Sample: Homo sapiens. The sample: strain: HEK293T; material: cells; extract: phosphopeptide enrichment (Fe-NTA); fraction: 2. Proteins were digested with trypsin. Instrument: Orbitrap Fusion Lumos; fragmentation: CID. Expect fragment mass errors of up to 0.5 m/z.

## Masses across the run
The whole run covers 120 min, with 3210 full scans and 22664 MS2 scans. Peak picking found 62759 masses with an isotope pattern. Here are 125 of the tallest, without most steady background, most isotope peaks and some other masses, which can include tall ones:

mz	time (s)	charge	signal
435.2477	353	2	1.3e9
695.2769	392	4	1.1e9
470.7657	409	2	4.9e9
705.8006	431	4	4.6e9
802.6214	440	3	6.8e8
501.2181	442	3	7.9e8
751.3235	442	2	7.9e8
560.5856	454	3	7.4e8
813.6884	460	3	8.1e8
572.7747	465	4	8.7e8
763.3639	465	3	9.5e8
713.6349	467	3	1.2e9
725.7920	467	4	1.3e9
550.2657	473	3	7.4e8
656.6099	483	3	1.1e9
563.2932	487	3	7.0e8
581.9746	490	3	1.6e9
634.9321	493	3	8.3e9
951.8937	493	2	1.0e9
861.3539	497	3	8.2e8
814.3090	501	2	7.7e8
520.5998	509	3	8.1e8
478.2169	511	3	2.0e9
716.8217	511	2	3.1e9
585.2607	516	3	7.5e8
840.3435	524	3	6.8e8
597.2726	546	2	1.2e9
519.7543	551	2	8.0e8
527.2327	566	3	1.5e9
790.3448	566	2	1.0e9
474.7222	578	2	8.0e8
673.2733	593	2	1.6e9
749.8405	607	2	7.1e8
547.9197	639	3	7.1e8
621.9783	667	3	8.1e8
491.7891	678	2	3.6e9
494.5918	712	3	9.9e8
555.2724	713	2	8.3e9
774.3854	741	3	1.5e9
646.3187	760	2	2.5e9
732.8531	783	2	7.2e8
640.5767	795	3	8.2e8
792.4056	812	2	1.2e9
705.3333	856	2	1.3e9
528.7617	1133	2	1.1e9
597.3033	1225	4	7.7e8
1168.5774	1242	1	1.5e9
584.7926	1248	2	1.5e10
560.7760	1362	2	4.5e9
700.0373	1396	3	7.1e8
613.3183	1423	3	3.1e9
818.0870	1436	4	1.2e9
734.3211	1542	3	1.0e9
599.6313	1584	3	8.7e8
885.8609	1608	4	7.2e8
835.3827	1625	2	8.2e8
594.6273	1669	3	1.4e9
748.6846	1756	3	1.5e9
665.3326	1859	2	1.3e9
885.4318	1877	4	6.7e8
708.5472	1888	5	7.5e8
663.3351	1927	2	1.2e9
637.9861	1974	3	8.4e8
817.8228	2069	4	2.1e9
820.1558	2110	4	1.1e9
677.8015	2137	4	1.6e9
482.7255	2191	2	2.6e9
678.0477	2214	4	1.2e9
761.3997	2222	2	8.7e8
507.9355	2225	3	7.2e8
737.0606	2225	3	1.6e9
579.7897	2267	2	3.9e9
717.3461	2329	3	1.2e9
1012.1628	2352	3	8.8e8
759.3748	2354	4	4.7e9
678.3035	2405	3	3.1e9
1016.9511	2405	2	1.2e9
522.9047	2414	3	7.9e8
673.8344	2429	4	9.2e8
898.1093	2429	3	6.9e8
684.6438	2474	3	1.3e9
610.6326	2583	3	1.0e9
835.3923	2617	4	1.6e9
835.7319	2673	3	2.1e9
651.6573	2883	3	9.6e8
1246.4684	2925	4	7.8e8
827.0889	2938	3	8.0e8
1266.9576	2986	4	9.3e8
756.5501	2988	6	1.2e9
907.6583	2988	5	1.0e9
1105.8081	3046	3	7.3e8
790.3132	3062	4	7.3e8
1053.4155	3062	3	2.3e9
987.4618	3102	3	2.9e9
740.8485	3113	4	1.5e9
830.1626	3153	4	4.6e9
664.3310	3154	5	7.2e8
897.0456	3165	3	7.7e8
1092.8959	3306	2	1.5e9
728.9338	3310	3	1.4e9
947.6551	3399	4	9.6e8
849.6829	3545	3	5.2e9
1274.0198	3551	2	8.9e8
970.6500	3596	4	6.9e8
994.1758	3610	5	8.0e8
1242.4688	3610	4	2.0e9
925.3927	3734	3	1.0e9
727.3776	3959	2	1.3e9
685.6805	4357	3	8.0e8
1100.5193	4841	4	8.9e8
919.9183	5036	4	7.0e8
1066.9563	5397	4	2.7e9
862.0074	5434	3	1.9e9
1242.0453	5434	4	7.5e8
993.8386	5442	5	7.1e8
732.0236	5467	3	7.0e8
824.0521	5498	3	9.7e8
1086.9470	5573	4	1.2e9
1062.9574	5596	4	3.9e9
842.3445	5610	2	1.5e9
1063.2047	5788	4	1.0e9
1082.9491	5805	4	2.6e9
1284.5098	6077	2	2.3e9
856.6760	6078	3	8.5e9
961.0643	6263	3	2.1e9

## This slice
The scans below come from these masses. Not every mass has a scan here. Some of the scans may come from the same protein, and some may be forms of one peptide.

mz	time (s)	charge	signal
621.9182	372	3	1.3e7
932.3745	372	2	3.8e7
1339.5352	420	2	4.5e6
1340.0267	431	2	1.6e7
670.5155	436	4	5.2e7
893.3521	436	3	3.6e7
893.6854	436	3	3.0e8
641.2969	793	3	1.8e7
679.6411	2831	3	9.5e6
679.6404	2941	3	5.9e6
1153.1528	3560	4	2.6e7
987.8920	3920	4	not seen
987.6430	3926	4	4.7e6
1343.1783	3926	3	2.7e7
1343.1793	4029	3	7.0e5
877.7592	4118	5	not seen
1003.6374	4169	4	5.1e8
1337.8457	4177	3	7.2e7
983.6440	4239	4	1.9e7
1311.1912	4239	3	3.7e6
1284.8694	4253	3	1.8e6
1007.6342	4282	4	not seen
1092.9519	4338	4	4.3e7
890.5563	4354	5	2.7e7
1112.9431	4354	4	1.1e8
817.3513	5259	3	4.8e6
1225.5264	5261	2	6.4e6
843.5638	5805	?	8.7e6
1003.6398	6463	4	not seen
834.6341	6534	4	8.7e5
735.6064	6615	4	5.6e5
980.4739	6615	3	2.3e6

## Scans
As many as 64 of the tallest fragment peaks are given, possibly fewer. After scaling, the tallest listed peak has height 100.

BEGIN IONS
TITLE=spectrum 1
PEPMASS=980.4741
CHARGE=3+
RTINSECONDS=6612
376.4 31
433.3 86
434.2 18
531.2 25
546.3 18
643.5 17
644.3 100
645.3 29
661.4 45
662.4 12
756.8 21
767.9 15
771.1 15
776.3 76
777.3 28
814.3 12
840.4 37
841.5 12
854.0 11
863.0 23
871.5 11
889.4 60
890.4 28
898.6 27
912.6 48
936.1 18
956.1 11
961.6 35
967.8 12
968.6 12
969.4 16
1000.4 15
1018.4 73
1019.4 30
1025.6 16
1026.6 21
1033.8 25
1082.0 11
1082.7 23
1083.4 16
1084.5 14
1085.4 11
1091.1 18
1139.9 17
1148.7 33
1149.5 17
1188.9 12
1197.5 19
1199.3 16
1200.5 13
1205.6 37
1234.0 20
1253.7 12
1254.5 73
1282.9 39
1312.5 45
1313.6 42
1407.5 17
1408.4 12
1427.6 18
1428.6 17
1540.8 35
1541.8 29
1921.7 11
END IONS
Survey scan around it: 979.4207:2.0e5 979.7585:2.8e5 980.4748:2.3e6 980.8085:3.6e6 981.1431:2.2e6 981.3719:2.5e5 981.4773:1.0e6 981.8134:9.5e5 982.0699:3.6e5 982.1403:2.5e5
Putative IDs:
1) [TMT6plex]-DGELPVEDDIDLS[Phospho]DVELDDLGK[TMT6plex] (confident, 99%)
Peaks accounted for:
b4 644.3
y2 433.3
y5 776.3
y7 1018.4
b20²⁺ 1254.5
y6 889.4
y4 661.4
b10 1312.5
b10+i 1313.6
b21²⁺ 1282.9
b6 840.4
y19²⁺ or b20-H3PO4²⁺ 1205.6
b15²⁺ 961.6
b12 1540.8
y18²⁺ or b19-H3PO4²⁺ 1148.7
y1 376.4
y7+i 1019.4
b12+i 1541.8
b4+i 645.3
y5+i 777.3
y6+i 890.4
b17-H3PO4²⁺ 1033.8
b3 531.2
b17²⁺ 1082.7
b14-H3PO4²⁺ 863.0
y11²⁺ 756.8
b21-H3PO4²⁺ 1234.0
b19²⁺ 1197.5
b18-H3PO4²⁺ or y17-H2O²⁺ 1091.1
y3 546.3
b11 1427.6
y2+i 434.2
b11+i 1428.6
b18²⁺ or y18-H2O²⁺ 1139.9
b9 1199.3
b7 969.4
y7-H2O 1000.4
b12²⁺ 771.1
b9+i 1200.5
y4+i 662.4
y12²⁺ 814.3
b6+i 841.5
b15 1921.7

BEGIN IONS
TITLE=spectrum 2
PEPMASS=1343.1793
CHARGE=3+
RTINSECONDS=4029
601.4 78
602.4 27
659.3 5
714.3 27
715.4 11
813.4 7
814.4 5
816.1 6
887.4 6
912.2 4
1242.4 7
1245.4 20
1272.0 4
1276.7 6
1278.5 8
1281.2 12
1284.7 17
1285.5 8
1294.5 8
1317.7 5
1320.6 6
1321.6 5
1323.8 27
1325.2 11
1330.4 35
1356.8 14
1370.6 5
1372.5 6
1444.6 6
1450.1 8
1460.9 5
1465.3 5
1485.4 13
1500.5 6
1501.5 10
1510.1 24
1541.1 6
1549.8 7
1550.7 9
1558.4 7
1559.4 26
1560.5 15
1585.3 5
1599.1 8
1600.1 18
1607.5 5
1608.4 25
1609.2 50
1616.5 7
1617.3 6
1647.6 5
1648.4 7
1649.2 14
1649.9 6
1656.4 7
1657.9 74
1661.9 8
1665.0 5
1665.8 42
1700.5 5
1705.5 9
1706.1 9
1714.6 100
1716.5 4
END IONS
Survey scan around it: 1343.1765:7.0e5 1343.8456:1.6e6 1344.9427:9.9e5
Putative IDs:
1) [TMT6plex]-EVEEDS[Phospho]EDEEM[Oxidation]S[Phospho]EDEEDDSS[Phospho]GEEVVIPQK[TMT6plex] (doubtful, 30%)
2) [TMT6plex]-EVEEDS[Phospho]EDEEM[Oxidation]SEDEEDDS[Phospho]S[Phospho]GEEVVIPQK[TMT6plex] (doubtful, 30%)
3) [TMT6plex]-EVEEDS[Phospho]EDEEM[Oxidation]S[Phospho]EDEEDDS[Phospho]SGEEVVIPQK[TMT6plex] (doubtful, 20%)
Fragments explained for the first candidate:
y3 601.4
b25²⁺ 1657.9
y3+i 602.4
y4 714.3
b24-H3PO4²⁺ 1559.4
b24²⁺ or b25-H3PO4²⁺ 1608.4
b22-H2O²⁺ or b22-NH3²⁺ 1485.4
y4+i 715.4
b26-H2O²⁺ or b26-NH3²⁺ 1705.5
b8 1242.4
b10 1500.5
b26-H3PO4²⁺ 1665.0
b11 1647.6
b19²⁺ 1317.7
b12-H3PO4 1716.5

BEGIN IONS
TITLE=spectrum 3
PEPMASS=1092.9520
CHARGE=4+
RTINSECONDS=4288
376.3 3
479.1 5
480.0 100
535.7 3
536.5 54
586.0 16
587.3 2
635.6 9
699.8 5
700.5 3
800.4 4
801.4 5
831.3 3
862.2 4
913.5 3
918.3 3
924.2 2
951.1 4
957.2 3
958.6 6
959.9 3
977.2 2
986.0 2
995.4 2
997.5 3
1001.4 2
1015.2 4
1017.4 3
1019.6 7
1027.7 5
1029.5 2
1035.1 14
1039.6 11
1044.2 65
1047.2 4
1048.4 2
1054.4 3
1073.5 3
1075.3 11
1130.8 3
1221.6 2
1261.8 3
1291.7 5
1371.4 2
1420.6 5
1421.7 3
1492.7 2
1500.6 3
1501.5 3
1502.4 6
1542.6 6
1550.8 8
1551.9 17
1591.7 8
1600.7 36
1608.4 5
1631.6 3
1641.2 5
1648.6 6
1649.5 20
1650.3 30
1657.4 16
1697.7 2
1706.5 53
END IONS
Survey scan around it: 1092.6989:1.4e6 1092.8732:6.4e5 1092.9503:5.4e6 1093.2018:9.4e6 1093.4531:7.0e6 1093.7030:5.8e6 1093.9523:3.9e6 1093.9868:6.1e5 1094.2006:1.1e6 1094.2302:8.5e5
Putative IDs: no reliable match

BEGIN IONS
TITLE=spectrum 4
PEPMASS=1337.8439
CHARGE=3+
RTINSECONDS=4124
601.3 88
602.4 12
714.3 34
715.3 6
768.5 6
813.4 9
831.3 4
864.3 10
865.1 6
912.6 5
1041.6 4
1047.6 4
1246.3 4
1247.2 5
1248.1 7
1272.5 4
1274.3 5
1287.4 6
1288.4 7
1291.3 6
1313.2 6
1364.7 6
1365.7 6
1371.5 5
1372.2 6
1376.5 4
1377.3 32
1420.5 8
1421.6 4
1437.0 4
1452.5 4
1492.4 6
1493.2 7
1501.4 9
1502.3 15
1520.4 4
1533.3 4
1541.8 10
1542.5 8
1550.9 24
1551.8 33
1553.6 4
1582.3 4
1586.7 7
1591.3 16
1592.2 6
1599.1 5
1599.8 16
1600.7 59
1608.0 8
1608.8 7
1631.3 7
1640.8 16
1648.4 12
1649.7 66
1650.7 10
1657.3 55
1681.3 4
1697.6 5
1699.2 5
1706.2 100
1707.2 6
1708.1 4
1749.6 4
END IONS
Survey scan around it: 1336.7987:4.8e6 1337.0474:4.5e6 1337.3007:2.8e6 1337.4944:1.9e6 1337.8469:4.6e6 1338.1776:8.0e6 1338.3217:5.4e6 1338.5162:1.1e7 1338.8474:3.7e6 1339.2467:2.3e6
Putative IDs:
1) [TMT6plex]-EVEEDSEDEEMS[Phospho]EDEEDDS[Phospho]S[Phospho]GEEVVIPQK[TMT6plex] (leaning, 75%)
Peaks accounted for:
b26²⁺ 1706.2
y3 601.3
b25²⁺ 1649.7
b25-H3PO4²⁺ 1600.7
b26-H3PO4²⁺ 1657.3
y4 714.3
b23²⁺ or b24-H3PO4²⁺ 1550.9
b24²⁺ or y25-H3PO4²⁺ 1599.8
b25-H2O²⁺ 1640.8
y24²⁺ or b24-H2O²⁺ 1591.3
y3+i 602.4
y25²⁺ 1648.4
b23-H3PO4²⁺ 1501.4
y5 813.4
y24-H3PO4²⁺ 1542.5
b10 1420.5
y4+i 715.3
b9 1291.3
y19-H2O²⁺ 1287.4
y6 912.6
y7 1041.6
b5 831.3
b13-H3PO4 1749.6
b22-H3PO4²⁺ 1437.0

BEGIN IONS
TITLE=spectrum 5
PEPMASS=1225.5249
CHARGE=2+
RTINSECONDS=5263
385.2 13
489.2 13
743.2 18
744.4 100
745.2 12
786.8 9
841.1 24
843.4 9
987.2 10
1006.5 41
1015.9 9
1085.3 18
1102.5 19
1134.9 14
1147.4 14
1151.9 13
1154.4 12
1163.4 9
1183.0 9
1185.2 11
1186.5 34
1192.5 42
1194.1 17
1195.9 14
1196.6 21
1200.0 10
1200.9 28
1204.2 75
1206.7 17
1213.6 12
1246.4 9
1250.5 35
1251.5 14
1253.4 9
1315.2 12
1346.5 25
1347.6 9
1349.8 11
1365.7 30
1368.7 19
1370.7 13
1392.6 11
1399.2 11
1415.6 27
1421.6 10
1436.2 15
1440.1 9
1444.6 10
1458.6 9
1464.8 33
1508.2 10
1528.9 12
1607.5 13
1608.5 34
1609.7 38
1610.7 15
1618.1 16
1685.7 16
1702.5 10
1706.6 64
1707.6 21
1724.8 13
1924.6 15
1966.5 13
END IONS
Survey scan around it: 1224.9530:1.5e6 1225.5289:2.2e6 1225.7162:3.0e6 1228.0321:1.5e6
Putative IDs:
1) [TMT6plex]-S[Phospho]EAEDEDDEDYVPYVPLR (confident, 99%)
Peaks accounted for:
y6 744.4
b12 1706.6
y8 1006.5
y13 1609.7
y10 1250.5
b12-H3PO4 1608.5
y11 1365.7
b10-H3PO4 1346.5
b12+i 1707.6
b8-H3PO4 1102.5
b5-H3PO4 743.2
b7 1085.3
y13+i 1610.7
y10+i 1251.5
y14 1724.8
y3 385.2
b11 1607.5
y6+i 745.2
b10 1444.6
y7 843.4

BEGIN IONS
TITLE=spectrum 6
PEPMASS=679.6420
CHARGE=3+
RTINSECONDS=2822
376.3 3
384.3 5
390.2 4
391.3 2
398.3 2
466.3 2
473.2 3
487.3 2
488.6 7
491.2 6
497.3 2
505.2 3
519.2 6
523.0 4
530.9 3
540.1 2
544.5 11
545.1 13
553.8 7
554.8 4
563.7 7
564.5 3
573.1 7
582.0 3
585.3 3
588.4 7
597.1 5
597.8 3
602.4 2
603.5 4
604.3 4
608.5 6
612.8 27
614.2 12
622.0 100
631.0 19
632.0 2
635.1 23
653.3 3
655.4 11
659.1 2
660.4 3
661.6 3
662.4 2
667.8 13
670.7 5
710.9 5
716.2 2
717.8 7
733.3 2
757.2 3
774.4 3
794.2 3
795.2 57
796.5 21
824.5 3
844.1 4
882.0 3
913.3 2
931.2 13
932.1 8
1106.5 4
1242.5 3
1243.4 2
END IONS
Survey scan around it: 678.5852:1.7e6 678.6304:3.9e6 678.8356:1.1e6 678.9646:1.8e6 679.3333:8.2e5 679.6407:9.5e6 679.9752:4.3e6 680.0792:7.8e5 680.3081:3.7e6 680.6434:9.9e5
Putative IDs:
1) [TMT6plex]-SST[Phospho]PLPTISSS[Phospho]AENTR (doubtful, 20%)
2) [TMT6plex]-S[Phospho]STPLPTISSS[Phospho]AENTR (doubtful, 15%)
3) [TMT6plex]-SST[Phospho]PLPTISS[Phospho]SAENTR (doubtful, 15%)
4) [TMT6plex]-SS[Phospho]TPLPTISSS[Phospho]AENTR (doubtful, 15%)
Fragments explained for the first candidate:
y11²⁺ 622.0
b5 795.2
y11-H2O²⁺ 612.8
y8 931.2
b8-H2O²⁺ 544.5
y4 519.2
b12-H3PO4²⁺ 710.9
y7 844.1
y3 390.2
b8 1106.5
y6 757.2
y11 1242.5
b3 585.3
y8²⁺ 466.3
y6-H3PO4 659.1
y11+i 1243.4

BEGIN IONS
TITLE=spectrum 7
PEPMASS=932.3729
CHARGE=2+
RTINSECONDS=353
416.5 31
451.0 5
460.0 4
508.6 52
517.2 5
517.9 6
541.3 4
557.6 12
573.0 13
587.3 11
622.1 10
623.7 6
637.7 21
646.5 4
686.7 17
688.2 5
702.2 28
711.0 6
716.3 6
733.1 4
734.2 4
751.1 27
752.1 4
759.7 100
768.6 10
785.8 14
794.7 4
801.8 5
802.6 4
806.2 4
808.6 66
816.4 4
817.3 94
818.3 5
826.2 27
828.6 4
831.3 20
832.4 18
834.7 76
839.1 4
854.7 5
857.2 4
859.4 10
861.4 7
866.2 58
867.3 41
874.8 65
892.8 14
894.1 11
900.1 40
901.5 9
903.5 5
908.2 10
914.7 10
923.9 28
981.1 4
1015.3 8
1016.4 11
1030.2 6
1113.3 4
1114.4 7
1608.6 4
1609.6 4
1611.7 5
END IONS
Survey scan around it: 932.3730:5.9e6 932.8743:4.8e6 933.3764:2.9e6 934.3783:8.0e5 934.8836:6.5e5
Putative IDs:
1) [TMT6plex]-K[TMT6plex]EDS[Phospho]DEEEDDD (confident, 99%)
Peaks accounted for:
b9-H3PO4²⁺ 759.7
b10-H3PO4²⁺ 817.3
b9²⁺ 808.6
y7 866.2
b5-H3PO4²⁺ 508.6
y7+i 867.3
b8-H3PO4²⁺ 702.2
y6 751.1
b7-H3PO4²⁺ 637.7
b3 831.3
b6-H3PO4²⁺ 573.0
b1 587.3
y5 622.1
b2 716.3
y6+i 752.1
b5 1113.3
y6-H2O 733.1

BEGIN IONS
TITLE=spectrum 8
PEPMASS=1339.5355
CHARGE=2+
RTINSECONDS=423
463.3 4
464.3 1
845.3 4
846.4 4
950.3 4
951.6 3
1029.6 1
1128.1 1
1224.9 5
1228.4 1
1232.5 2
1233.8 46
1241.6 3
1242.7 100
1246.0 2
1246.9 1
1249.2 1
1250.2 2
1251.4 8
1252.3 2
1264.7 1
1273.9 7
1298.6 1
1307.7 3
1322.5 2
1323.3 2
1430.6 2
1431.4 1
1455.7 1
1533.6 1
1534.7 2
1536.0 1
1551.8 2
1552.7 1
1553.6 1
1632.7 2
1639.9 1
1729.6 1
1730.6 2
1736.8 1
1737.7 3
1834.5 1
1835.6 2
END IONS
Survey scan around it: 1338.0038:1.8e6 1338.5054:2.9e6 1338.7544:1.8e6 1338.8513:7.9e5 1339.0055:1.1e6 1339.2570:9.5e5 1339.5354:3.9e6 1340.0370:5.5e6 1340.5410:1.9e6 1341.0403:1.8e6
Putative IDs:
1) [TMT6plex]-QNGSNDS[Phospho]DRYS[Phospho]DNEEDSK[TMT6plex] (tentative, 50%)
2) [TMT6plex]-QNGS[Phospho]NDSDRYS[Phospho]DNEEDSK[TMT6plex] (doubtful, 15%)
3) [TMT6plex]-QNGSNDSDRY[Phospho]S[Phospho]DNEEDSK[TMT6plex] (doubtful, 10%)
Fragments explained for the first candidate:
b6 845.3
y6 950.3
y2 463.3
y8 1232.5
y2+i 464.3
b8-H3PO4 1029.6

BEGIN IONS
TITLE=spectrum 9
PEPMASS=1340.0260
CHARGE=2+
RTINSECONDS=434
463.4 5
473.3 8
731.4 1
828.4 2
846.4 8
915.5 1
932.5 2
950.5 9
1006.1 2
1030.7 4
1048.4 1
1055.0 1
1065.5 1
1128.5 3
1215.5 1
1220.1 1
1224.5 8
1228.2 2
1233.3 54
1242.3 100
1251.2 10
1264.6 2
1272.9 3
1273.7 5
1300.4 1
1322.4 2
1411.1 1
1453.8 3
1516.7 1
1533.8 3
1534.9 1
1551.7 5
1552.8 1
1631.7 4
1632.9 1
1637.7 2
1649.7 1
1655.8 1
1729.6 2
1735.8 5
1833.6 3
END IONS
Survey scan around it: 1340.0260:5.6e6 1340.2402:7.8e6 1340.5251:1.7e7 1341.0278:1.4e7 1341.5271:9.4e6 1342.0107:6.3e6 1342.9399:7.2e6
Putative IDs:
1) [TMT6plex]-QN[Deamidated]GSNDS[Phospho]DRY[Phospho]SDNEEDSK[TMT6plex] (fairly confident, 85%)
Peaks accounted for:
y6 950.5
b6 846.4
b2 473.3
y2 463.4
y10 1551.7
y12-H3PO4 1735.8
b8-H3PO4 1030.7
b12-H3PO4 1631.7
y12 1833.6
y10-H2O 1533.8
b8 1128.5
b12 1729.6
y6-H2O 932.5
b6-H2O 828.4
b7-H3PO4 915.5
y7 1065.5
y10+i 1552.8
b11-H3PO4 1516.7
b5 731.4
y11-NH3 1649.7
b12-H3PO4+i 1632.9
y10-H2O+i 1534.9

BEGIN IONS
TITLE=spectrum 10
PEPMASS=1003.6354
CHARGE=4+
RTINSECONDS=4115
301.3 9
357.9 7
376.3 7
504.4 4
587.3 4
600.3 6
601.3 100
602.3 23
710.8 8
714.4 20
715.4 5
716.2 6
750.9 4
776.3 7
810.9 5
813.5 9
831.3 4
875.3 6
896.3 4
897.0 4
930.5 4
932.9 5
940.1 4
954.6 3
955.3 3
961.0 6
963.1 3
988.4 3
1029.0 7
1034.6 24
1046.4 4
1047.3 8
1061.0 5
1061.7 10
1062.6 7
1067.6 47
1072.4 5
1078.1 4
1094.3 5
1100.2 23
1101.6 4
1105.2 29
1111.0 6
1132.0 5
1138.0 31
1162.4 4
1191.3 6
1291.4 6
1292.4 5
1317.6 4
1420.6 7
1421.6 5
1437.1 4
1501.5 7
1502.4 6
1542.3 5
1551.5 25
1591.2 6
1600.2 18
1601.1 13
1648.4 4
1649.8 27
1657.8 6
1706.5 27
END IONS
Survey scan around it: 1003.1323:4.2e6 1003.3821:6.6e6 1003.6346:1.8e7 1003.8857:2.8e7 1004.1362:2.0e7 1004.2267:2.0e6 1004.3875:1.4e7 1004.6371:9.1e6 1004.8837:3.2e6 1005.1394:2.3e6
Putative IDs:
1) [TMT6plex]-EVEEDSEDEEMS[Phospho]EDEEDDS[Phospho]S[Phospho]GEEVVIPQK[TMT6plex] (confident, 98%)
Peaks accounted for:
y3 601.3
b26²⁺ 1706.5
b25²⁺ 1649.8
b11 1551.5
y3+i 602.3
y4 714.4
b24²⁺ 1600.2
b16-H3PO4²⁺ 1061.7
y3²⁺ 301.3
y5 813.5
b7 1047.3
b23-H3PO4²⁺ 1501.5
b10 1420.6
y1 376.3
b9 1291.4
y14²⁺ 961.0
b16²⁺ 1111.0
b4 716.2
y4+i 715.4
b14-H3PO4²⁺ 932.9
b9+i 1292.4
y2 504.4
b5 831.3
b8 1162.4
b22-H3PO4²⁺ 1437.1
b15²⁺ 1046.4
y13²⁺ 896.3
b3 587.3

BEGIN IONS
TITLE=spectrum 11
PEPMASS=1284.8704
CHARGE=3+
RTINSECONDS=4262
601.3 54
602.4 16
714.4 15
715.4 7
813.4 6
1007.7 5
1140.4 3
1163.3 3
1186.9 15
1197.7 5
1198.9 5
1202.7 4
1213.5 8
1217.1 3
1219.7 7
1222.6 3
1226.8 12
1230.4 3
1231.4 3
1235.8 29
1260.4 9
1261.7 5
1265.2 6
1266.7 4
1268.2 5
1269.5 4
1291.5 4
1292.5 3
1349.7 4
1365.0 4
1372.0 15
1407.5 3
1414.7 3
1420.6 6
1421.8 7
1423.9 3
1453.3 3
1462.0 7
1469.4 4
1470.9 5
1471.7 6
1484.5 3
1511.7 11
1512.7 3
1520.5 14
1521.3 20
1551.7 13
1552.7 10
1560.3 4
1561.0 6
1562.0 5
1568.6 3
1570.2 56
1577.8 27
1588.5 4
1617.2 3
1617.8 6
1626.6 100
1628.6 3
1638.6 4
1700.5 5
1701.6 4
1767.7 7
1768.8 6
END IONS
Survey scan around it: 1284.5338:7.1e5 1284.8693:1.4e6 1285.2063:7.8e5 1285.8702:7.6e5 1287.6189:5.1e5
Putative IDs:
1) [TMT6plex]-EVEEDSEDEEMSEDEEDDS[Phospho]SGEEVVIPQK[TMT6plex] picked at isotope +1 (tentative, 50%)
2) [TMT6plex]-EVEEDSEDEEMSEDEEDDSS[Phospho]GEEVVIPQK[TMT6plex] picked at isotope +1 (doubtful, 30%)
3) [TMT6plex]-EVEEDSEDEEMS[Phospho]EDEEDDSSGEEVVIPQK[TMT6plex] picked at isotope +1 (doubtful, 10%)
Fragments explained for the first candidate:
b26²⁺ 1626.6
y3 601.3
y3+i 602.4
y4 714.4
b25-H3PO4²⁺ or b24²⁺ 1520.5
b11 1551.7
b11+i 1552.7
b19-H2O²⁺ 1260.4
b13 1767.7
y4+i 715.4
b13+i 1768.8
b10 1420.6
b12 1638.6
b9 1291.5
b19²⁺ 1269.5
y25²⁺ 1568.6

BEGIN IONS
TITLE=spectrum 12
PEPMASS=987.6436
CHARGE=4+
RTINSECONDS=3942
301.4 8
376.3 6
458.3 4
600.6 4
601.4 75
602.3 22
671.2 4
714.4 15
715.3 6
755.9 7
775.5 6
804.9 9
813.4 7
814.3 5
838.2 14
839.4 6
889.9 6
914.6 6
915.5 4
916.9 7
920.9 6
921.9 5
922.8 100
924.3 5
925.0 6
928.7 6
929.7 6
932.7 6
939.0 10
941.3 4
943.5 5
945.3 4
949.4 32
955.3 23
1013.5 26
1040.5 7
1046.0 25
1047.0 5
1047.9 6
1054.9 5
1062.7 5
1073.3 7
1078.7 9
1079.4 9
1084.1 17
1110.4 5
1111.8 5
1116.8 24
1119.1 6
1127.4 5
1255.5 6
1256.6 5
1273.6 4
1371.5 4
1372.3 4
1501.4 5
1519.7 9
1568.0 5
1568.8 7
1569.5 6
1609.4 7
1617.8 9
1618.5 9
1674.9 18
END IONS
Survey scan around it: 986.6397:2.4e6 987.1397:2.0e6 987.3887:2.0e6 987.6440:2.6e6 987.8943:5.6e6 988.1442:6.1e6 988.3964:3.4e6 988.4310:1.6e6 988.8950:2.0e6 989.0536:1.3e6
Putative IDs:
1) [TMT6plex]-EVEEDS[Phospho]EDEEM[Oxidation]SEDEEDDSS[Phospho]GEEVVIPQK[TMT6plex] (doubtful, 35%)
2) [TMT6plex]-EVEEDS[Phospho]EDEEM[Oxidation]SEDEEDDS[Phospho]SGEEVVIPQK[TMT6plex] (doubtful, 35%)
3) [TMT6plex]-EVEEDS[Phospho]EDEEM[Oxidation]S[Phospho]EDEEDDSSGEEVVIPQK[TMT6plex] (doubtful, 5%)
Fragments explained for the first candidate:
y3 601.4
y3+i 602.3
y4 714.4
b25²⁺ 1617.8
y3²⁺ 301.4
b25-H3PO4²⁺ 1568.8
y4+i 715.3
b16²⁺ 1119.1
y14²⁺ 920.9
y1 376.3
b9+i 1372.3
b9-H3PO4 1273.6
b9 1371.5
b2 458.3

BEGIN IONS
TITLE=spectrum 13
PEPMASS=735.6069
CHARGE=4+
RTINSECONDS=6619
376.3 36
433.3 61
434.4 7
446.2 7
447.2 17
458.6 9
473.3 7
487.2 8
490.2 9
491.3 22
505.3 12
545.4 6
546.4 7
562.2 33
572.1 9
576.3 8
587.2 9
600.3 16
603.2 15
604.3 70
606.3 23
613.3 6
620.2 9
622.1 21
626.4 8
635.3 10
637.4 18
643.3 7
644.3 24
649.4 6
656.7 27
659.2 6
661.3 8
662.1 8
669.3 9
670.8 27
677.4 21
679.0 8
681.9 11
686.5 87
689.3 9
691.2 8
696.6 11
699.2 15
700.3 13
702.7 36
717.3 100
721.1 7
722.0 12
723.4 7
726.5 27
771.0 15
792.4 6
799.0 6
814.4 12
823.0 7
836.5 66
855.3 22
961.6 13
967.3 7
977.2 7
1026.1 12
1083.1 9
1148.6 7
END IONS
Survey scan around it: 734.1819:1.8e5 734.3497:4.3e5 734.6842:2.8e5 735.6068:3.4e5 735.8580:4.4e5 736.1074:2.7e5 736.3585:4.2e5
Same neutral mass as scan 1, in a different charge state and at about the same time. Recurring here: that scan's b4, b12²⁺, b15²⁺, y1, y2, y3, y4 and y12²⁺.
Putative IDs:
1) [TMT6plex]-DGELPVEDDIDLS[Phospho]DVELDDLGK[TMT6plex] (fairly confident, 90%)
Peaks accounted for:
y2 433.3
y1 376.3
b4 644.3
b12²⁺ 771.0
b15²⁺ 961.6
b16²⁺ 1026.1
y12²⁺ 814.4
y4 661.3
y3 546.4
b5-H2O 723.4
y4-H2O 643.3
y2+i 434.4

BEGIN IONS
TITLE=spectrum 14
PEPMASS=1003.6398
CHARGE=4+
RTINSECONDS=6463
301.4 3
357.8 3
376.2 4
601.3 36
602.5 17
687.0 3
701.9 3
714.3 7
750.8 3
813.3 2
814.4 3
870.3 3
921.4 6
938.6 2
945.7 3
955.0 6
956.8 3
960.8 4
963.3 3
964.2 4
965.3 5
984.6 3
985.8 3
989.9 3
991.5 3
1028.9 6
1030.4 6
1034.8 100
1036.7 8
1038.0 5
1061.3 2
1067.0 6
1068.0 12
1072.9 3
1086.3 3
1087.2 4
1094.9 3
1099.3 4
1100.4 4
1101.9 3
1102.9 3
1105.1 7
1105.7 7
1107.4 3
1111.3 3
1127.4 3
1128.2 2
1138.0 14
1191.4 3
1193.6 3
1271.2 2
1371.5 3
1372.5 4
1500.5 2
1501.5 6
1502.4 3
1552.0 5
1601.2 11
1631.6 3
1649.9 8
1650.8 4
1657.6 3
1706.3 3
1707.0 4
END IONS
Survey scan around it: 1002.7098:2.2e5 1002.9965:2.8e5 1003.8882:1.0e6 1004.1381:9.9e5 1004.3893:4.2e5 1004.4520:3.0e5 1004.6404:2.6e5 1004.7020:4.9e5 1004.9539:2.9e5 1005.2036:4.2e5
Putative IDs:
1) [TMT6plex]-EVEEDS[Phospho]EDEEMS[Phospho]EDEEDDS[Phospho]SGEEVVIPQK[TMT6plex] (tentative, 45%)
2) [TMT6plex]-EVEEDS[Phospho]EDEEMS[Phospho]EDEEDDSS[Phospho]GEEVVIPQK[TMT6plex] (tentative, 40%)
Fragments explained for the first candidate:
y3 601.3
y3+i 602.5
y4 714.3
b23-H3PO4²⁺ 1501.5
y1 376.2
b21-H3PO4²⁺ 1372.5
b9 1371.5
b11 1631.6
y17²⁺ 1107.4
b7 1127.4
b16-H3PO4²⁺ 1101.9
y4²⁺ 357.8
b15²⁺ 1086.3
b10 1500.5

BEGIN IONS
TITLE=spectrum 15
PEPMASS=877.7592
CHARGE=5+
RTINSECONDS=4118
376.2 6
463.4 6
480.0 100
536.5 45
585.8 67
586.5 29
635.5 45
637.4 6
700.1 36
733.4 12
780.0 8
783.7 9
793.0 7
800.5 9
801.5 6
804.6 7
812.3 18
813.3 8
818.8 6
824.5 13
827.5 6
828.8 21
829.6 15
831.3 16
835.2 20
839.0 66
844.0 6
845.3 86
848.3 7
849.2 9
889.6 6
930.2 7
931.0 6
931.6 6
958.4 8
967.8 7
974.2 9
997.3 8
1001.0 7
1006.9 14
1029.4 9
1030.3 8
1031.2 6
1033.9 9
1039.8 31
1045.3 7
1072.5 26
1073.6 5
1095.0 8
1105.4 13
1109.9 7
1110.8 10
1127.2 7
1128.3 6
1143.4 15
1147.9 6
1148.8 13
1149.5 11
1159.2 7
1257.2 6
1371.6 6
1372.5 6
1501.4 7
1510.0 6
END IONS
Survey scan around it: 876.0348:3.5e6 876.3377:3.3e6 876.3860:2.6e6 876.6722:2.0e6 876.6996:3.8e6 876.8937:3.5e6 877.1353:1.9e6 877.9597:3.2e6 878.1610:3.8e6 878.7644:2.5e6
Putative IDs:
1) [TMT6plex]-EVEEDS[Phospho]EDEEM[Oxidation]SEDEEDDS[Phospho]S[Phospho]GEEVVIPQK[TMT6plex]K[TMT6plex] (tentative, 40%)
2) [TMT6plex]-EVEEDS[Phospho]EDEEM[Oxidation]S[Phospho]EDEEDDSS[Phospho]GEEVVIPQK[TMT6plex]K[TMT6plex] (doubtful, 30%)
3) [TMT6plex]-EVEEDS[Phospho]EDEEM[Oxidation]S[Phospho]EDEEDDS[Phospho]SGEEVVIPQK[TMT6plex]K[TMT6plex] (doubtful, 10%)
4) [TMT6plex]-EVEEDSEDEEM[Oxidation]S[Phospho]EDEEDDS[Phospho]S[Phospho]GEEVVIPQK[TMT6plex]K[TMT6plex] (doubtful, 10%)
Fragments explained for the first candidate:
y4²⁺ 480.0
y6²⁺ 585.8
y5²⁺ 536.5
y7²⁺ 635.5
y8²⁺ 700.1
b5 831.3
b11²⁺ 824.5
y2 733.4
b7-H3PO4 1029.4
b16-H2O²⁺ 1109.9
y10²⁺ 793.0
b9 1371.6
b9+i 1372.5
y11-H3PO4²⁺ 827.5
y1 376.2

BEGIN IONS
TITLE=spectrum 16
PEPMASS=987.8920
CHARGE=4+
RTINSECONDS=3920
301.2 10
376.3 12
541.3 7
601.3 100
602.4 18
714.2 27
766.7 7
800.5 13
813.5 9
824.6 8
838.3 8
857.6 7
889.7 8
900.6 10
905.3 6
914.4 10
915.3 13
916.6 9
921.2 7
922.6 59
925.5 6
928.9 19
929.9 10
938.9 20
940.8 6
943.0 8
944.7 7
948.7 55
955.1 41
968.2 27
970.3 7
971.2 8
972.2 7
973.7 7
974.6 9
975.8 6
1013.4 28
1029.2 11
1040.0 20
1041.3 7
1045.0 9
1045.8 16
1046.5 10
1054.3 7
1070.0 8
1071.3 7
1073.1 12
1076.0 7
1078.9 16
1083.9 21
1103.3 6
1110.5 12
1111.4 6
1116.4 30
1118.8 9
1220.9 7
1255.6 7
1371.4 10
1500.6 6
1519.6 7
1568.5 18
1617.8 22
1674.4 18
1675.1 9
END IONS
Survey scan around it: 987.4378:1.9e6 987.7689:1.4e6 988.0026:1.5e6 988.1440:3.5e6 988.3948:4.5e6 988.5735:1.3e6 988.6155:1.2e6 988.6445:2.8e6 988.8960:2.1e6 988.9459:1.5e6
Putative IDs:
1) [TMT6plex]-EVEEDS[Phospho]EDEEM[Oxidation]SEDEEDDS[Phospho]SGEEVVIPQK[TMT6plex] picked at isotope +1 (tentative, 40%)
2) [TMT6plex]-EVEEDS[Phospho]EDEEM[Oxidation]SEDEEDDSS[Phospho]GEEVVIPQK[TMT6plex] picked at isotope +1 (tentative, 40%)
Fragments explained for the first candidate:
y3 601.3
b25²⁺ 1617.8
b25-H3PO4²⁺ or b24²⁺ 1568.5
y3+i 602.4
b26²⁺ 1674.4
y1 376.3
b9 1371.4
y3²⁺ 301.2
y5 813.5
b16²⁺ 1118.8
b16-H3PO4²⁺ 1070.0
b15²⁺ 1054.3
a6 970.3
y14²⁺ 921.2
b10 1500.6
b14-H3PO4²⁺ 940.8

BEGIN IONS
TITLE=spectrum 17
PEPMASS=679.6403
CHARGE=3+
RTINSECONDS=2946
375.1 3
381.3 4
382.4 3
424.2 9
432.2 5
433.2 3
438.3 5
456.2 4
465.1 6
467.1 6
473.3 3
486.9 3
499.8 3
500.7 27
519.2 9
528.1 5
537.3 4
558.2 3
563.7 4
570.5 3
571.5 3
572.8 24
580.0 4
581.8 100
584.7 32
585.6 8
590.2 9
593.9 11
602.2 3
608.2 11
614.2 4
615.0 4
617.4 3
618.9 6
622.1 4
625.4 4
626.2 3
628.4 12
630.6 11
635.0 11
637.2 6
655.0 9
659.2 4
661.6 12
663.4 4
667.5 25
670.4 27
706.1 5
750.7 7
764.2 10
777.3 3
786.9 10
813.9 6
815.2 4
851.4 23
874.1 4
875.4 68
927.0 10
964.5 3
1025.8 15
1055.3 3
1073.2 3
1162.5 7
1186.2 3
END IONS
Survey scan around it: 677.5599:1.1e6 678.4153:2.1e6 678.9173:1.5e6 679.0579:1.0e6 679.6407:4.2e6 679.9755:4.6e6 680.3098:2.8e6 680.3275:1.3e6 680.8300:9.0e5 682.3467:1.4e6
Putative IDs:
1) [TMT6plex]-SS[Phospho]T[Phospho]PLPTISSSAENTR (doubtful, 35%)
2) [TMT6plex]-S[Phospho]S[Phospho]TPLPTISSSAENTR (doubtful, 35%)
3) [TMT6plex]-S[Phospho]ST[Phospho]PLPTISSSAENTR (doubtful, 25%)
Fragments explained for the first candidate:
y11²⁺ 581.8
b5 875.4
b8-H2O²⁺ 584.7
y11-H2O²⁺ 572.8
y8 851.4
b9-H2O²⁺ 628.4
b8²⁺ 593.9
y7 764.2
y5 590.2
y4 519.2
y11 1162.5
y6-H2O 659.2
a2 456.2
y9 964.5

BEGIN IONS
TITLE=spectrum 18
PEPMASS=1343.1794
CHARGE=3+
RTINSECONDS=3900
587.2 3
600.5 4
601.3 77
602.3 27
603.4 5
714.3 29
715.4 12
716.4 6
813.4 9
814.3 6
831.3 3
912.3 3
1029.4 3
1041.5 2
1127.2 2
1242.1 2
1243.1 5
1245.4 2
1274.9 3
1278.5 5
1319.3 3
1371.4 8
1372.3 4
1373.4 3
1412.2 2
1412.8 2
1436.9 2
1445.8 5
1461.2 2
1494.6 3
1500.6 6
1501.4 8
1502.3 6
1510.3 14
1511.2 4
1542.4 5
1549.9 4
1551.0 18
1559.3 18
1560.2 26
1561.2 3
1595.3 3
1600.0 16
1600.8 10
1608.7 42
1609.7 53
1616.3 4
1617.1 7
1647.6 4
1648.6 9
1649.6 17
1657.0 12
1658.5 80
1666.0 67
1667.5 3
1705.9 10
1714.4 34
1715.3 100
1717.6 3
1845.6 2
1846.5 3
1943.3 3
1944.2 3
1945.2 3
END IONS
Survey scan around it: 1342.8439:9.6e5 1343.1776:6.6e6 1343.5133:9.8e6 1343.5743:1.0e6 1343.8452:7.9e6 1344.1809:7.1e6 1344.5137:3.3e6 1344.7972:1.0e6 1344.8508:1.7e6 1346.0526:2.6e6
Putative IDs:
1) [TMT6plex]-EVEEDS[Phospho]EDEEM[Oxidation]SEDEEDDS[Phospho]S[Phospho]GEEVVIPQK[TMT6plex] (tentative, 45%)
2) [TMT6plex]-EVEEDS[Phospho]EDEEM[Oxidation]S[Phospho]EDEEDDSS[Phospho]GEEVVIPQK[TMT6plex] (doubtful, 25%)
3) [TMT6plex]-EVEEDS[Phospho]EDEEM[Oxidation]S[Phospho]EDEEDDS[Phospho]SGEEVVIPQK[TMT6plex] (doubtful, 20%)
Fragments explained for the first candidate:
y12-H2O 1658.5
y3 601.3
b25-H3PO4²⁺ 1608.7
b26²⁺ 1714.4
y4 714.3
y3+i 602.3
b24-H3PO4²⁺ 1559.3
y25²⁺ 1657.0
y4+i 715.4
b25-H2O²⁺ 1648.6
y5 813.4
b9 1371.4
b10 1500.6
y5+i 814.3
b9+i 1372.3
b5 831.3
b3 587.2
b7-H3PO4 1029.4
y7 1041.5
b13-H2O 1845.6

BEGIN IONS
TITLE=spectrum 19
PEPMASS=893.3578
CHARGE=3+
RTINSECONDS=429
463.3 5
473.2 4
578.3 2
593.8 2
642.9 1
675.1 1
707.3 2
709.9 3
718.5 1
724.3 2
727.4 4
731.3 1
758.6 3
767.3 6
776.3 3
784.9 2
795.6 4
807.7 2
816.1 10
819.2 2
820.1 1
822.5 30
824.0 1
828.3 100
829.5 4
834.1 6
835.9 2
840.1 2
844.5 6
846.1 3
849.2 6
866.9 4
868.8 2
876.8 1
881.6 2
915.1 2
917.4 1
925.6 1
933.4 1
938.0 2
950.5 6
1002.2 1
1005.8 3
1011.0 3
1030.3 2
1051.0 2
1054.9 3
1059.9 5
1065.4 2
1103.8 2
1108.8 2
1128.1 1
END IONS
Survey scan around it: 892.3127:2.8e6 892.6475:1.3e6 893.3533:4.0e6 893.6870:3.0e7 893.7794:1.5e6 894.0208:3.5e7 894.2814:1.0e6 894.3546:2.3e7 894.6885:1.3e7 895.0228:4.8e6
Compared with scan 9, the neutral mass is about 0.99 Da lighter. Recurring here: that scan's y2, y6 and y7.
Putative IDs:
1) [TMT6plex]-QNGSNDS[Phospho]DRYS[Phospho]DNEEDSK[TMT6plex] (leaning, 70%)
2) [TMT6plex]-QNGS[Phospho]NDSDRYS[Phospho]DNEEDSK[TMT6plex] (doubtful, 20%)
Fragments explained for the first candidate:
b6-NH3 828.3
b12-H3PO4²⁺ 816.1
y6 950.5
y11²⁺ 834.1
y2 463.3
y10-H3PO4²⁺ 727.4
b6-NH3+i 829.5
y10²⁺ 776.3
y16-H3PO4²⁺ 1054.9
b11-H3PO4²⁺ 758.6
y7 1065.4
y11-H3PO4²⁺ 784.9
b15²⁺ 1051.0

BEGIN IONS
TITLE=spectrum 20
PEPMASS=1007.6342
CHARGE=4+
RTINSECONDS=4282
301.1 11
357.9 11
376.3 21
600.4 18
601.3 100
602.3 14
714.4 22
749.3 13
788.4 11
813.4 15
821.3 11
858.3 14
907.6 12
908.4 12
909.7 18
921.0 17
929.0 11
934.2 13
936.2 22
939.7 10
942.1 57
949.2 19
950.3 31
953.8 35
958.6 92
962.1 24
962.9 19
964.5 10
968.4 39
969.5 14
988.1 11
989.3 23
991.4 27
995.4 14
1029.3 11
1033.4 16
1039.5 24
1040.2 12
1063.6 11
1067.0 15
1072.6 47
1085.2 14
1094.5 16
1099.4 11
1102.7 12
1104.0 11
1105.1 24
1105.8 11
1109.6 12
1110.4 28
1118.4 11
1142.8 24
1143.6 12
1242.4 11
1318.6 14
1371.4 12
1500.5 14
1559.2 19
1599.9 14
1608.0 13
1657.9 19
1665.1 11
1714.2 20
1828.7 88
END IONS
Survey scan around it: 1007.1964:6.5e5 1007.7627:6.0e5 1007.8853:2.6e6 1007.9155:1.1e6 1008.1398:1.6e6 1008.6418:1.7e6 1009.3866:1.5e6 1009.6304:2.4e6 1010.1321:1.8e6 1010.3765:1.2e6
Putative IDs:
1) [TMT6plex]-EVEEDS[Phospho]EDEEM[Oxidation]S[Phospho]EDEEDDSS[Phospho]GEEVVIPQK[TMT6plex] (tentative, 40%)
2) [TMT6plex]-EVEEDS[Phospho]EDEEM[Oxidation]S[Phospho]EDEEDDS[Phospho]SGEEVVIPQK[TMT6plex] (tentative, 40%)
3) [TMT6plex]-EVEEDS[Phospho]EDEEM[Oxidation]SEDEEDDS[Phospho]S[Phospho]GEEVVIPQK[TMT6plex] (doubtful, 5%)
Fragments explained for the first candidate:
y3 601.3
y4 714.4
y1 376.3
b26²⁺ 1714.2
b25²⁺ 1657.9
b24-H3PO4²⁺ 1559.2
y14²⁺ 921.0
b15²⁺ 1094.5
y5 or b5-H2O 813.4
y3+i 602.3
b10 1500.5
b9 1371.4
y3²⁺ 301.1
b26-H3PO4²⁺ 1665.1
b8 1242.4
y4²⁺ 357.9

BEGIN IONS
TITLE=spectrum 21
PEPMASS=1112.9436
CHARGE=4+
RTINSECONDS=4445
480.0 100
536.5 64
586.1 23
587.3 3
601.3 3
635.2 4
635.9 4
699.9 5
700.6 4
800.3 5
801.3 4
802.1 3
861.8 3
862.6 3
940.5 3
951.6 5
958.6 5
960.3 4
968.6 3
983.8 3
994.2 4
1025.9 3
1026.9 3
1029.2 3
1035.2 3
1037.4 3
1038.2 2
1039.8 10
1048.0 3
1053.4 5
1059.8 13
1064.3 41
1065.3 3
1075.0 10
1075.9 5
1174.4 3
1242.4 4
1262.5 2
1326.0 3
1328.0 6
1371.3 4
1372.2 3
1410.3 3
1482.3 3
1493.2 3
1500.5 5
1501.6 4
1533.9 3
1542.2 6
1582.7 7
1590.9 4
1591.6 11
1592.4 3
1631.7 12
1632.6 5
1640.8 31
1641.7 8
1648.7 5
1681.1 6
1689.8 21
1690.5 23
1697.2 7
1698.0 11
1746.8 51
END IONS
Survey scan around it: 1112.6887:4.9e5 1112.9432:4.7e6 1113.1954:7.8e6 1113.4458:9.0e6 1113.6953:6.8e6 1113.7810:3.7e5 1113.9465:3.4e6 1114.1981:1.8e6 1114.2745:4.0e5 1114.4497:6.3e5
Putative IDs:
1) [TMT6plex]-EVEEDS[Phospho]EDEEMS[Phospho]EDEEDDS[Phospho]S[Phospho]GEEVVIPQK[TMT6plex]K[TMT6plex] (fairly confident, 90%)
Peaks accounted for:
y4²⁺ 480.0
y5²⁺ 536.5
b25-H3PO4²⁺ 1640.8
y6²⁺ 586.1
b25²⁺ 1689.8
b11 1631.7
y14²⁺ 1075.0
b26-H3PO4²⁺ 1697.2
y4 958.6
b10 1500.5
b11+i 1632.6
b10+i 1501.6
b8 1242.4
y13-H3PO4²⁺ 968.6

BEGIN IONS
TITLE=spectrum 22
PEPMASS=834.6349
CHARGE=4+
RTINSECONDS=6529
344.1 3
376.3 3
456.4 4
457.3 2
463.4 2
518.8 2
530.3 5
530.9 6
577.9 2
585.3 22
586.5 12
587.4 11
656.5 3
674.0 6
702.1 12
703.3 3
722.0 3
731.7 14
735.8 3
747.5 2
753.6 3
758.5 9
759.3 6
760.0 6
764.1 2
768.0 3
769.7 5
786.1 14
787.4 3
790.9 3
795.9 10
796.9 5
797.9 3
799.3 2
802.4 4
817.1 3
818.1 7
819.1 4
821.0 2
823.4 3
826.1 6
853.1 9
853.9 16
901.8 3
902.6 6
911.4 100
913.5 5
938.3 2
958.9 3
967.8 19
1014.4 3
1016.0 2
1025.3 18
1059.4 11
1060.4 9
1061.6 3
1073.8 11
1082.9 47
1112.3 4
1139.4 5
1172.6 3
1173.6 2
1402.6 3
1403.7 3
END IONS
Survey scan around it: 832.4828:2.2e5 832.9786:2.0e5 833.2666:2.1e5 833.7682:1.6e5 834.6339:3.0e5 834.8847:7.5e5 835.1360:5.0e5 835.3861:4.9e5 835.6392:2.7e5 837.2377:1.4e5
Putative IDs:
1) [TMT6plex]-ILEPDDFLDDLDDEDYEEDT[Phospho]PK[TMT6plex]R (leaning, 70%)
2) [TMT6plex]-ILEPDDFLDDLDDEDY[Phospho]EEDTPK[TMT6plex]R (doubtful, 30%)
Fragments explained for the first candidate:
y12²⁺ 911.4
y15²⁺ 1082.9
b3 585.3
y13²⁺ 967.8
y14²⁺ 1025.3
y9²⁺ 731.7
b10²⁺ 702.1
b7 1059.4
y15-H2O²⁺ or y15-NH3²⁺ 1073.8
y10²⁺ 795.9
b7+i 1060.4
b11²⁺ 758.5
y11²⁺ or y19-H3PO4³⁺ 853.1
b2 456.4
b8 1172.6
b8+i 1173.6

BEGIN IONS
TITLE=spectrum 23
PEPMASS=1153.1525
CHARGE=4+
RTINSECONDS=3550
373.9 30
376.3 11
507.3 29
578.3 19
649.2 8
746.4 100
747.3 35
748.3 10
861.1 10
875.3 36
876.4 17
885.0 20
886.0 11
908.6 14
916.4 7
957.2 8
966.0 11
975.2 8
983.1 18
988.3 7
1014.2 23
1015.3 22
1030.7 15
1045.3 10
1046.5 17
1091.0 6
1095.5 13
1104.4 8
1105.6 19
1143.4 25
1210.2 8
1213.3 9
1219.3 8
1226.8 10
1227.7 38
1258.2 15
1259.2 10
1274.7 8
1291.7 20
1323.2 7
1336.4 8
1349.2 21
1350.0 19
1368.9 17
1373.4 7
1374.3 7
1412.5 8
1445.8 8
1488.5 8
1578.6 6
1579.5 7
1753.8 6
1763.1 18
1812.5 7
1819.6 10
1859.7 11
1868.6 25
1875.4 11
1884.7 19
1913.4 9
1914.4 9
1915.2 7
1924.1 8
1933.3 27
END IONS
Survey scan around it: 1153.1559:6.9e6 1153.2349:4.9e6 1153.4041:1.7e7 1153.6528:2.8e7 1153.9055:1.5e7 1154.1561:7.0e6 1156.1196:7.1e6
Putative IDs:
1) [TMT6plex]-EDS[Phospho]DEEEDDDS[Phospho]EEDEEDDEDEDEDEDEIEPAAMK[TMT6plex] (confident, 99%)
Peaks accounted for:
y5 746.4
y6 875.3
y5+i 747.3
y5²⁺ 373.9
y2 507.3
b7 1143.4
b6 1014.2
y21²⁺ 1349.2
y20²⁺ 1291.7
b5 885.0
y3 578.3
y15²⁺ 983.1
y6+i 876.4
b8 1258.2
y1 376.3
b5+i 886.0
y19²⁺ 1226.8
b8+i 1259.2
b7-H3PO4 1045.3
y13²⁺ 861.1
b13 1913.4
b13+i 1914.4
b21²⁺ 1445.8
b10 1488.5
y4 649.2
b13²⁺ 957.2
b18-H3PO4²⁺ 1210.2
b19-H3PO4²⁺ 1274.7
y7 988.3
b9 1373.4
b9+i 1374.3
b19²⁺ 1323.2
b6-H3PO4 916.4

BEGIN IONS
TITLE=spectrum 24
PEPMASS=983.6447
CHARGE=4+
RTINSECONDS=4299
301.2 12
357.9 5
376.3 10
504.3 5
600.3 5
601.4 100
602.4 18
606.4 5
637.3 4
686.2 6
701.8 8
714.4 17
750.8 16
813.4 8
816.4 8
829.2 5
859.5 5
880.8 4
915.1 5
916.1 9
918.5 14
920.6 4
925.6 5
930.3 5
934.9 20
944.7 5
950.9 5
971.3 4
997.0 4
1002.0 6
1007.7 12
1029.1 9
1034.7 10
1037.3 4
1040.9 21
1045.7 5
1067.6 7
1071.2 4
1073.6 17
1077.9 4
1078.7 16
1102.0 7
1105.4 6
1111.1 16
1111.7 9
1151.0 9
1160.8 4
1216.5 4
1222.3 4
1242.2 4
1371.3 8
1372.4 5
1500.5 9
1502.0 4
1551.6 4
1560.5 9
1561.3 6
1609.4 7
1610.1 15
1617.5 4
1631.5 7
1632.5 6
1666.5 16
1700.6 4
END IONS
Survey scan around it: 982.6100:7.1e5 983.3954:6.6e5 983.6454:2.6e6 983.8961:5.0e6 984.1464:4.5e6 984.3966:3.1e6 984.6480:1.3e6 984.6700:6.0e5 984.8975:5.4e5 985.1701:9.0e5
Putative IDs:
1) [TMT6plex]-EVEEDS[Phospho]EDEEMSEDEEDDS[Phospho]SGEEVVIPQK[TMT6plex] (doubtful, 35%)
2) [TMT6plex]-EVEEDS[Phospho]EDEEMSEDEEDDSS[Phospho]GEEVVIPQK[TMT6plex] (doubtful, 35%)
3) [TMT6plex]-EVEEDS[Phospho]EDEEMS[Phospho]EDEEDDSSGEEVVIPQK[TMT6plex] (doubtful, 15%)
Fragments explained for the first candidate:
y3 601.4
y3+i 602.4
y4 714.4
b10²⁺ 750.8
b16²⁺ 1111.1
b26²⁺ 1666.5
y3²⁺ 301.2
y1 376.3
b10 1500.5
b24²⁺ or b25-H3PO4²⁺ 1560.5
y18²⁺ 1151.0
b11²⁺ 816.4
b5-H2O or y5 813.4
b10-H3PO4²⁺ 701.8
b9 1371.3
b11 1631.5
b25²⁺ 1609.4
b11+i 1632.5
y2 504.3
y4²⁺ 357.9
y19²⁺ 1216.5
b12-H2O 1700.6
b15-H2O²⁺ 1037.3

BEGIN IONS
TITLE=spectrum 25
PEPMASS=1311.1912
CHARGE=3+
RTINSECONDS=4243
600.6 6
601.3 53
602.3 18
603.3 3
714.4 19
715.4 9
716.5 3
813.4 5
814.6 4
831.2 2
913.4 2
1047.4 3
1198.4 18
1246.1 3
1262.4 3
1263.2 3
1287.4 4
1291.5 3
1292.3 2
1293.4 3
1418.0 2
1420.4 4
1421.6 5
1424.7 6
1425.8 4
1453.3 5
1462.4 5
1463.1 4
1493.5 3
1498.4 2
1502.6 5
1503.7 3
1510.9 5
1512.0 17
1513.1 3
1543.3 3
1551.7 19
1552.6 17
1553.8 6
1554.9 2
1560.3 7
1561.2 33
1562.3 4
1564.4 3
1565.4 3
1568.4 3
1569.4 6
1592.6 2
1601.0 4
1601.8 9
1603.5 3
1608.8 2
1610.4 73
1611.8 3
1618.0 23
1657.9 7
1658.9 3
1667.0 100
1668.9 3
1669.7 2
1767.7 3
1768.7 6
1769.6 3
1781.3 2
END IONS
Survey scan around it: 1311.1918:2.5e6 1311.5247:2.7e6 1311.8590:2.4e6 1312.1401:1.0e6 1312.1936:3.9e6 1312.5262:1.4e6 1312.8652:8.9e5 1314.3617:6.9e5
Against scan 10, this peptide measures about 79.96 Da lighter. Recurring here: scan 10's b5, b7, b9, b10, y3 and y4.
Putative IDs:
1) [TMT6plex]-EVEEDSEDEEMSEDEEDDS[Phospho]S[Phospho]GEEVVIPQK[TMT6plex] (tentative, 60%)
2) [TMT6plex]-EVEEDSEDEEMS[Phospho]EDEEDDSS[Phospho]GEEVVIPQK[TMT6plex] (doubtful, 15%)
3) [TMT6plex]-EVEEDSEDEEMS[Phospho]EDEEDDS[Phospho]SGEEVVIPQK[TMT6plex] (doubtful, 15%)
Fragments explained for the first candidate:
y3 601.3
y4 714.4
y3+i 602.3
y4+i 715.4
b10 1420.4
b7 1047.4
b13 1767.7
b9 1291.5
b5 831.2
b9+i 1292.3

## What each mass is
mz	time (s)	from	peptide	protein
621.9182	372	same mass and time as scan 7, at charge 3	[TMT6plex]-K[TMT6plex]EDS[Phospho]DEEEDDD	NCL
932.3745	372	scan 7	[TMT6plex]-K[TMT6plex]EDS[Phospho]DEEEDDD	NCL
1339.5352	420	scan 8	[TMT6plex]-QNGSNDS[Phospho]DRYS[Phospho]DNEEDSK[TMT6plex] (uncertain)	TMPO, if the peptide is right
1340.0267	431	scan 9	[TMT6plex]-QN[Deamidated]GSNDS[Phospho]DRY[Phospho]SDNEEDSK[TMT6plex]	TMPO
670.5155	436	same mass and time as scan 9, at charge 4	[TMT6plex]-QN[Deamidated]GSNDS[Phospho]DRY[Phospho]SDNEEDSK[TMT6plex]	TMPO
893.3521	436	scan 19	[TMT6plex]-QNGSNDS[Phospho]DRYS[Phospho]DNEEDSK[TMT6plex] (site uncertain)	TMPO
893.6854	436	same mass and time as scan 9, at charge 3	[TMT6plex]-QN[Deamidated]GSNDS[Phospho]DRY[Phospho]SDNEEDSK[TMT6plex]	TMPO
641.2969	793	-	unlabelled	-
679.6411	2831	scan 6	[TMT6plex]-SST[Phospho]PLPTISSS[Phospho]AENTR (only a guess)	TMPO, if the peptide is right
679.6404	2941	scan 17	[TMT6plex]-SS[Phospho]T[Phospho]PLPTISSSAENTR (site uncertain)	TMPO
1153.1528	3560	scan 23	[TMT6plex]-EDS[Phospho]DEEEDDDS[Phospho]EEDEEDDEDEDEDEDEIEPAAMK[TMT6plex]	NCL
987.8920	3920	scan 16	[TMT6plex]-EVEEDS[Phospho]EDEEM[Oxidation]SEDEEDDS[Phospho]SGEEVVIPQK[TMT6plex] picked at isotope +1 (only a guess)	NCL, if the peptide is right
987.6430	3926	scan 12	[TMT6plex]-EVEEDS[Phospho]EDEEM[Oxidation]SEDEEDDSS[Phospho]GEEVVIPQK[TMT6plex] (only a guess)	NCL, if the peptide is right
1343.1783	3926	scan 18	[TMT6plex]-EVEEDS[Phospho]EDEEM[Oxidation]SEDEEDDS[Phospho]S[Phospho]GEEVVIPQK[TMT6plex] (site uncertain)	NCL
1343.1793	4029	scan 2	[TMT6plex]-EVEEDS[Phospho]EDEEM[Oxidation]S[Phospho]EDEEDDSS[Phospho]GEEVVIPQK[TMT6plex] (site uncertain)	NCL
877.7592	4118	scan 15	[TMT6plex]-EVEEDS[Phospho]EDEEM[Oxidation]SEDEEDDS[Phospho]S[Phospho]GEEVVIPQK[TMT6plex]K[TMT6plex] (site uncertain)	NCL
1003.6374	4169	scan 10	[TMT6plex]-EVEEDSEDEEMS[Phospho]EDEEDDS[Phospho]S[Phospho]GEEVVIPQK[TMT6plex]	NCL
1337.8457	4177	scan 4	[TMT6plex]-EVEEDSEDEEMS[Phospho]EDEEDDS[Phospho]S[Phospho]GEEVVIPQK[TMT6plex] (uncertain)	NCL, if the peptide is right
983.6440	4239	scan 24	[TMT6plex]-EVEEDS[Phospho]EDEEMSEDEEDDS[Phospho]SGEEVVIPQK[TMT6plex] (site uncertain)	NCL
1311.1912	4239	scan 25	[TMT6plex]-EVEEDSEDEEMSEDEEDDS[Phospho]S[Phospho]GEEVVIPQK[TMT6plex] (site uncertain)	NCL
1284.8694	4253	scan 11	[TMT6plex]-EVEEDSEDEEMSEDEEDDS[Phospho]SGEEVVIPQK[TMT6plex] picked at isotope +1 (site uncertain)	NCL
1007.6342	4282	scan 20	[TMT6plex]-EVEEDS[Phospho]EDEEM[Oxidation]S[Phospho]EDEEDDSS[Phospho]GEEVVIPQK[TMT6plex] (site uncertain)	NCL
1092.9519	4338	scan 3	unlabelled	-
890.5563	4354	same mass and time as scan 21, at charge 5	[TMT6plex]-EVEEDS[Phospho]EDEEMS[Phospho]EDEEDDS[Phospho]S[Phospho]GEEVVIPQK[TMT6plex]K[TMT6plex]	NCL
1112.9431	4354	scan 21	[TMT6plex]-EVEEDS[Phospho]EDEEMS[Phospho]EDEEDDS[Phospho]S[Phospho]GEEVVIPQK[TMT6plex]K[TMT6plex]	NCL
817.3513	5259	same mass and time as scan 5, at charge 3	[TMT6plex]-S[Phospho]EAEDEDDEDYVPYVPLR	DDX41
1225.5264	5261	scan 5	[TMT6plex]-S[Phospho]EAEDEDDEDYVPYVPLR	DDX41
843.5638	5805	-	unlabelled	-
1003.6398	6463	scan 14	[TMT6plex]-EVEEDS[Phospho]EDEEMS[Phospho]EDEEDDS[Phospho]SGEEVVIPQK[TMT6plex] (site uncertain)	NCL
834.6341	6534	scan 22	[TMT6plex]-ILEPDDFLDDLDDEDYEEDT[Phospho]PK[TMT6plex]R (site uncertain)	DPF2
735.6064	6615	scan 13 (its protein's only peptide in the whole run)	[TMT6plex]-DGELPVEDDIDLS[Phospho]DVELDDLGK[TMT6plex]	PDIA6 (rests on one peptide)
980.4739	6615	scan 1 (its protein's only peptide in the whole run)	[TMT6plex]-DGELPVEDDIDLS[Phospho]DVELDDLGK[TMT6plex]	PDIA6 (rests on one peptide)

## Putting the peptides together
- Scans 2, 7, 10, 11, 14, 15, 18, 20, 21, 23, 24 and 25: 4 peptides of Nucleolin (NCL, P19338). These scans cover residues 23-52 and 142-176 of its 710 residues. Scans 4, 12 and 16 may belong here too.
- Scans 9, 17 and 19: 2 peptides of Lamina-associated polypeptide 2, isoforms beta/gamma (TMPO, P42167). These scans cover residues 158-191 of its 454 residues. Scans 6 and 8 may belong here too.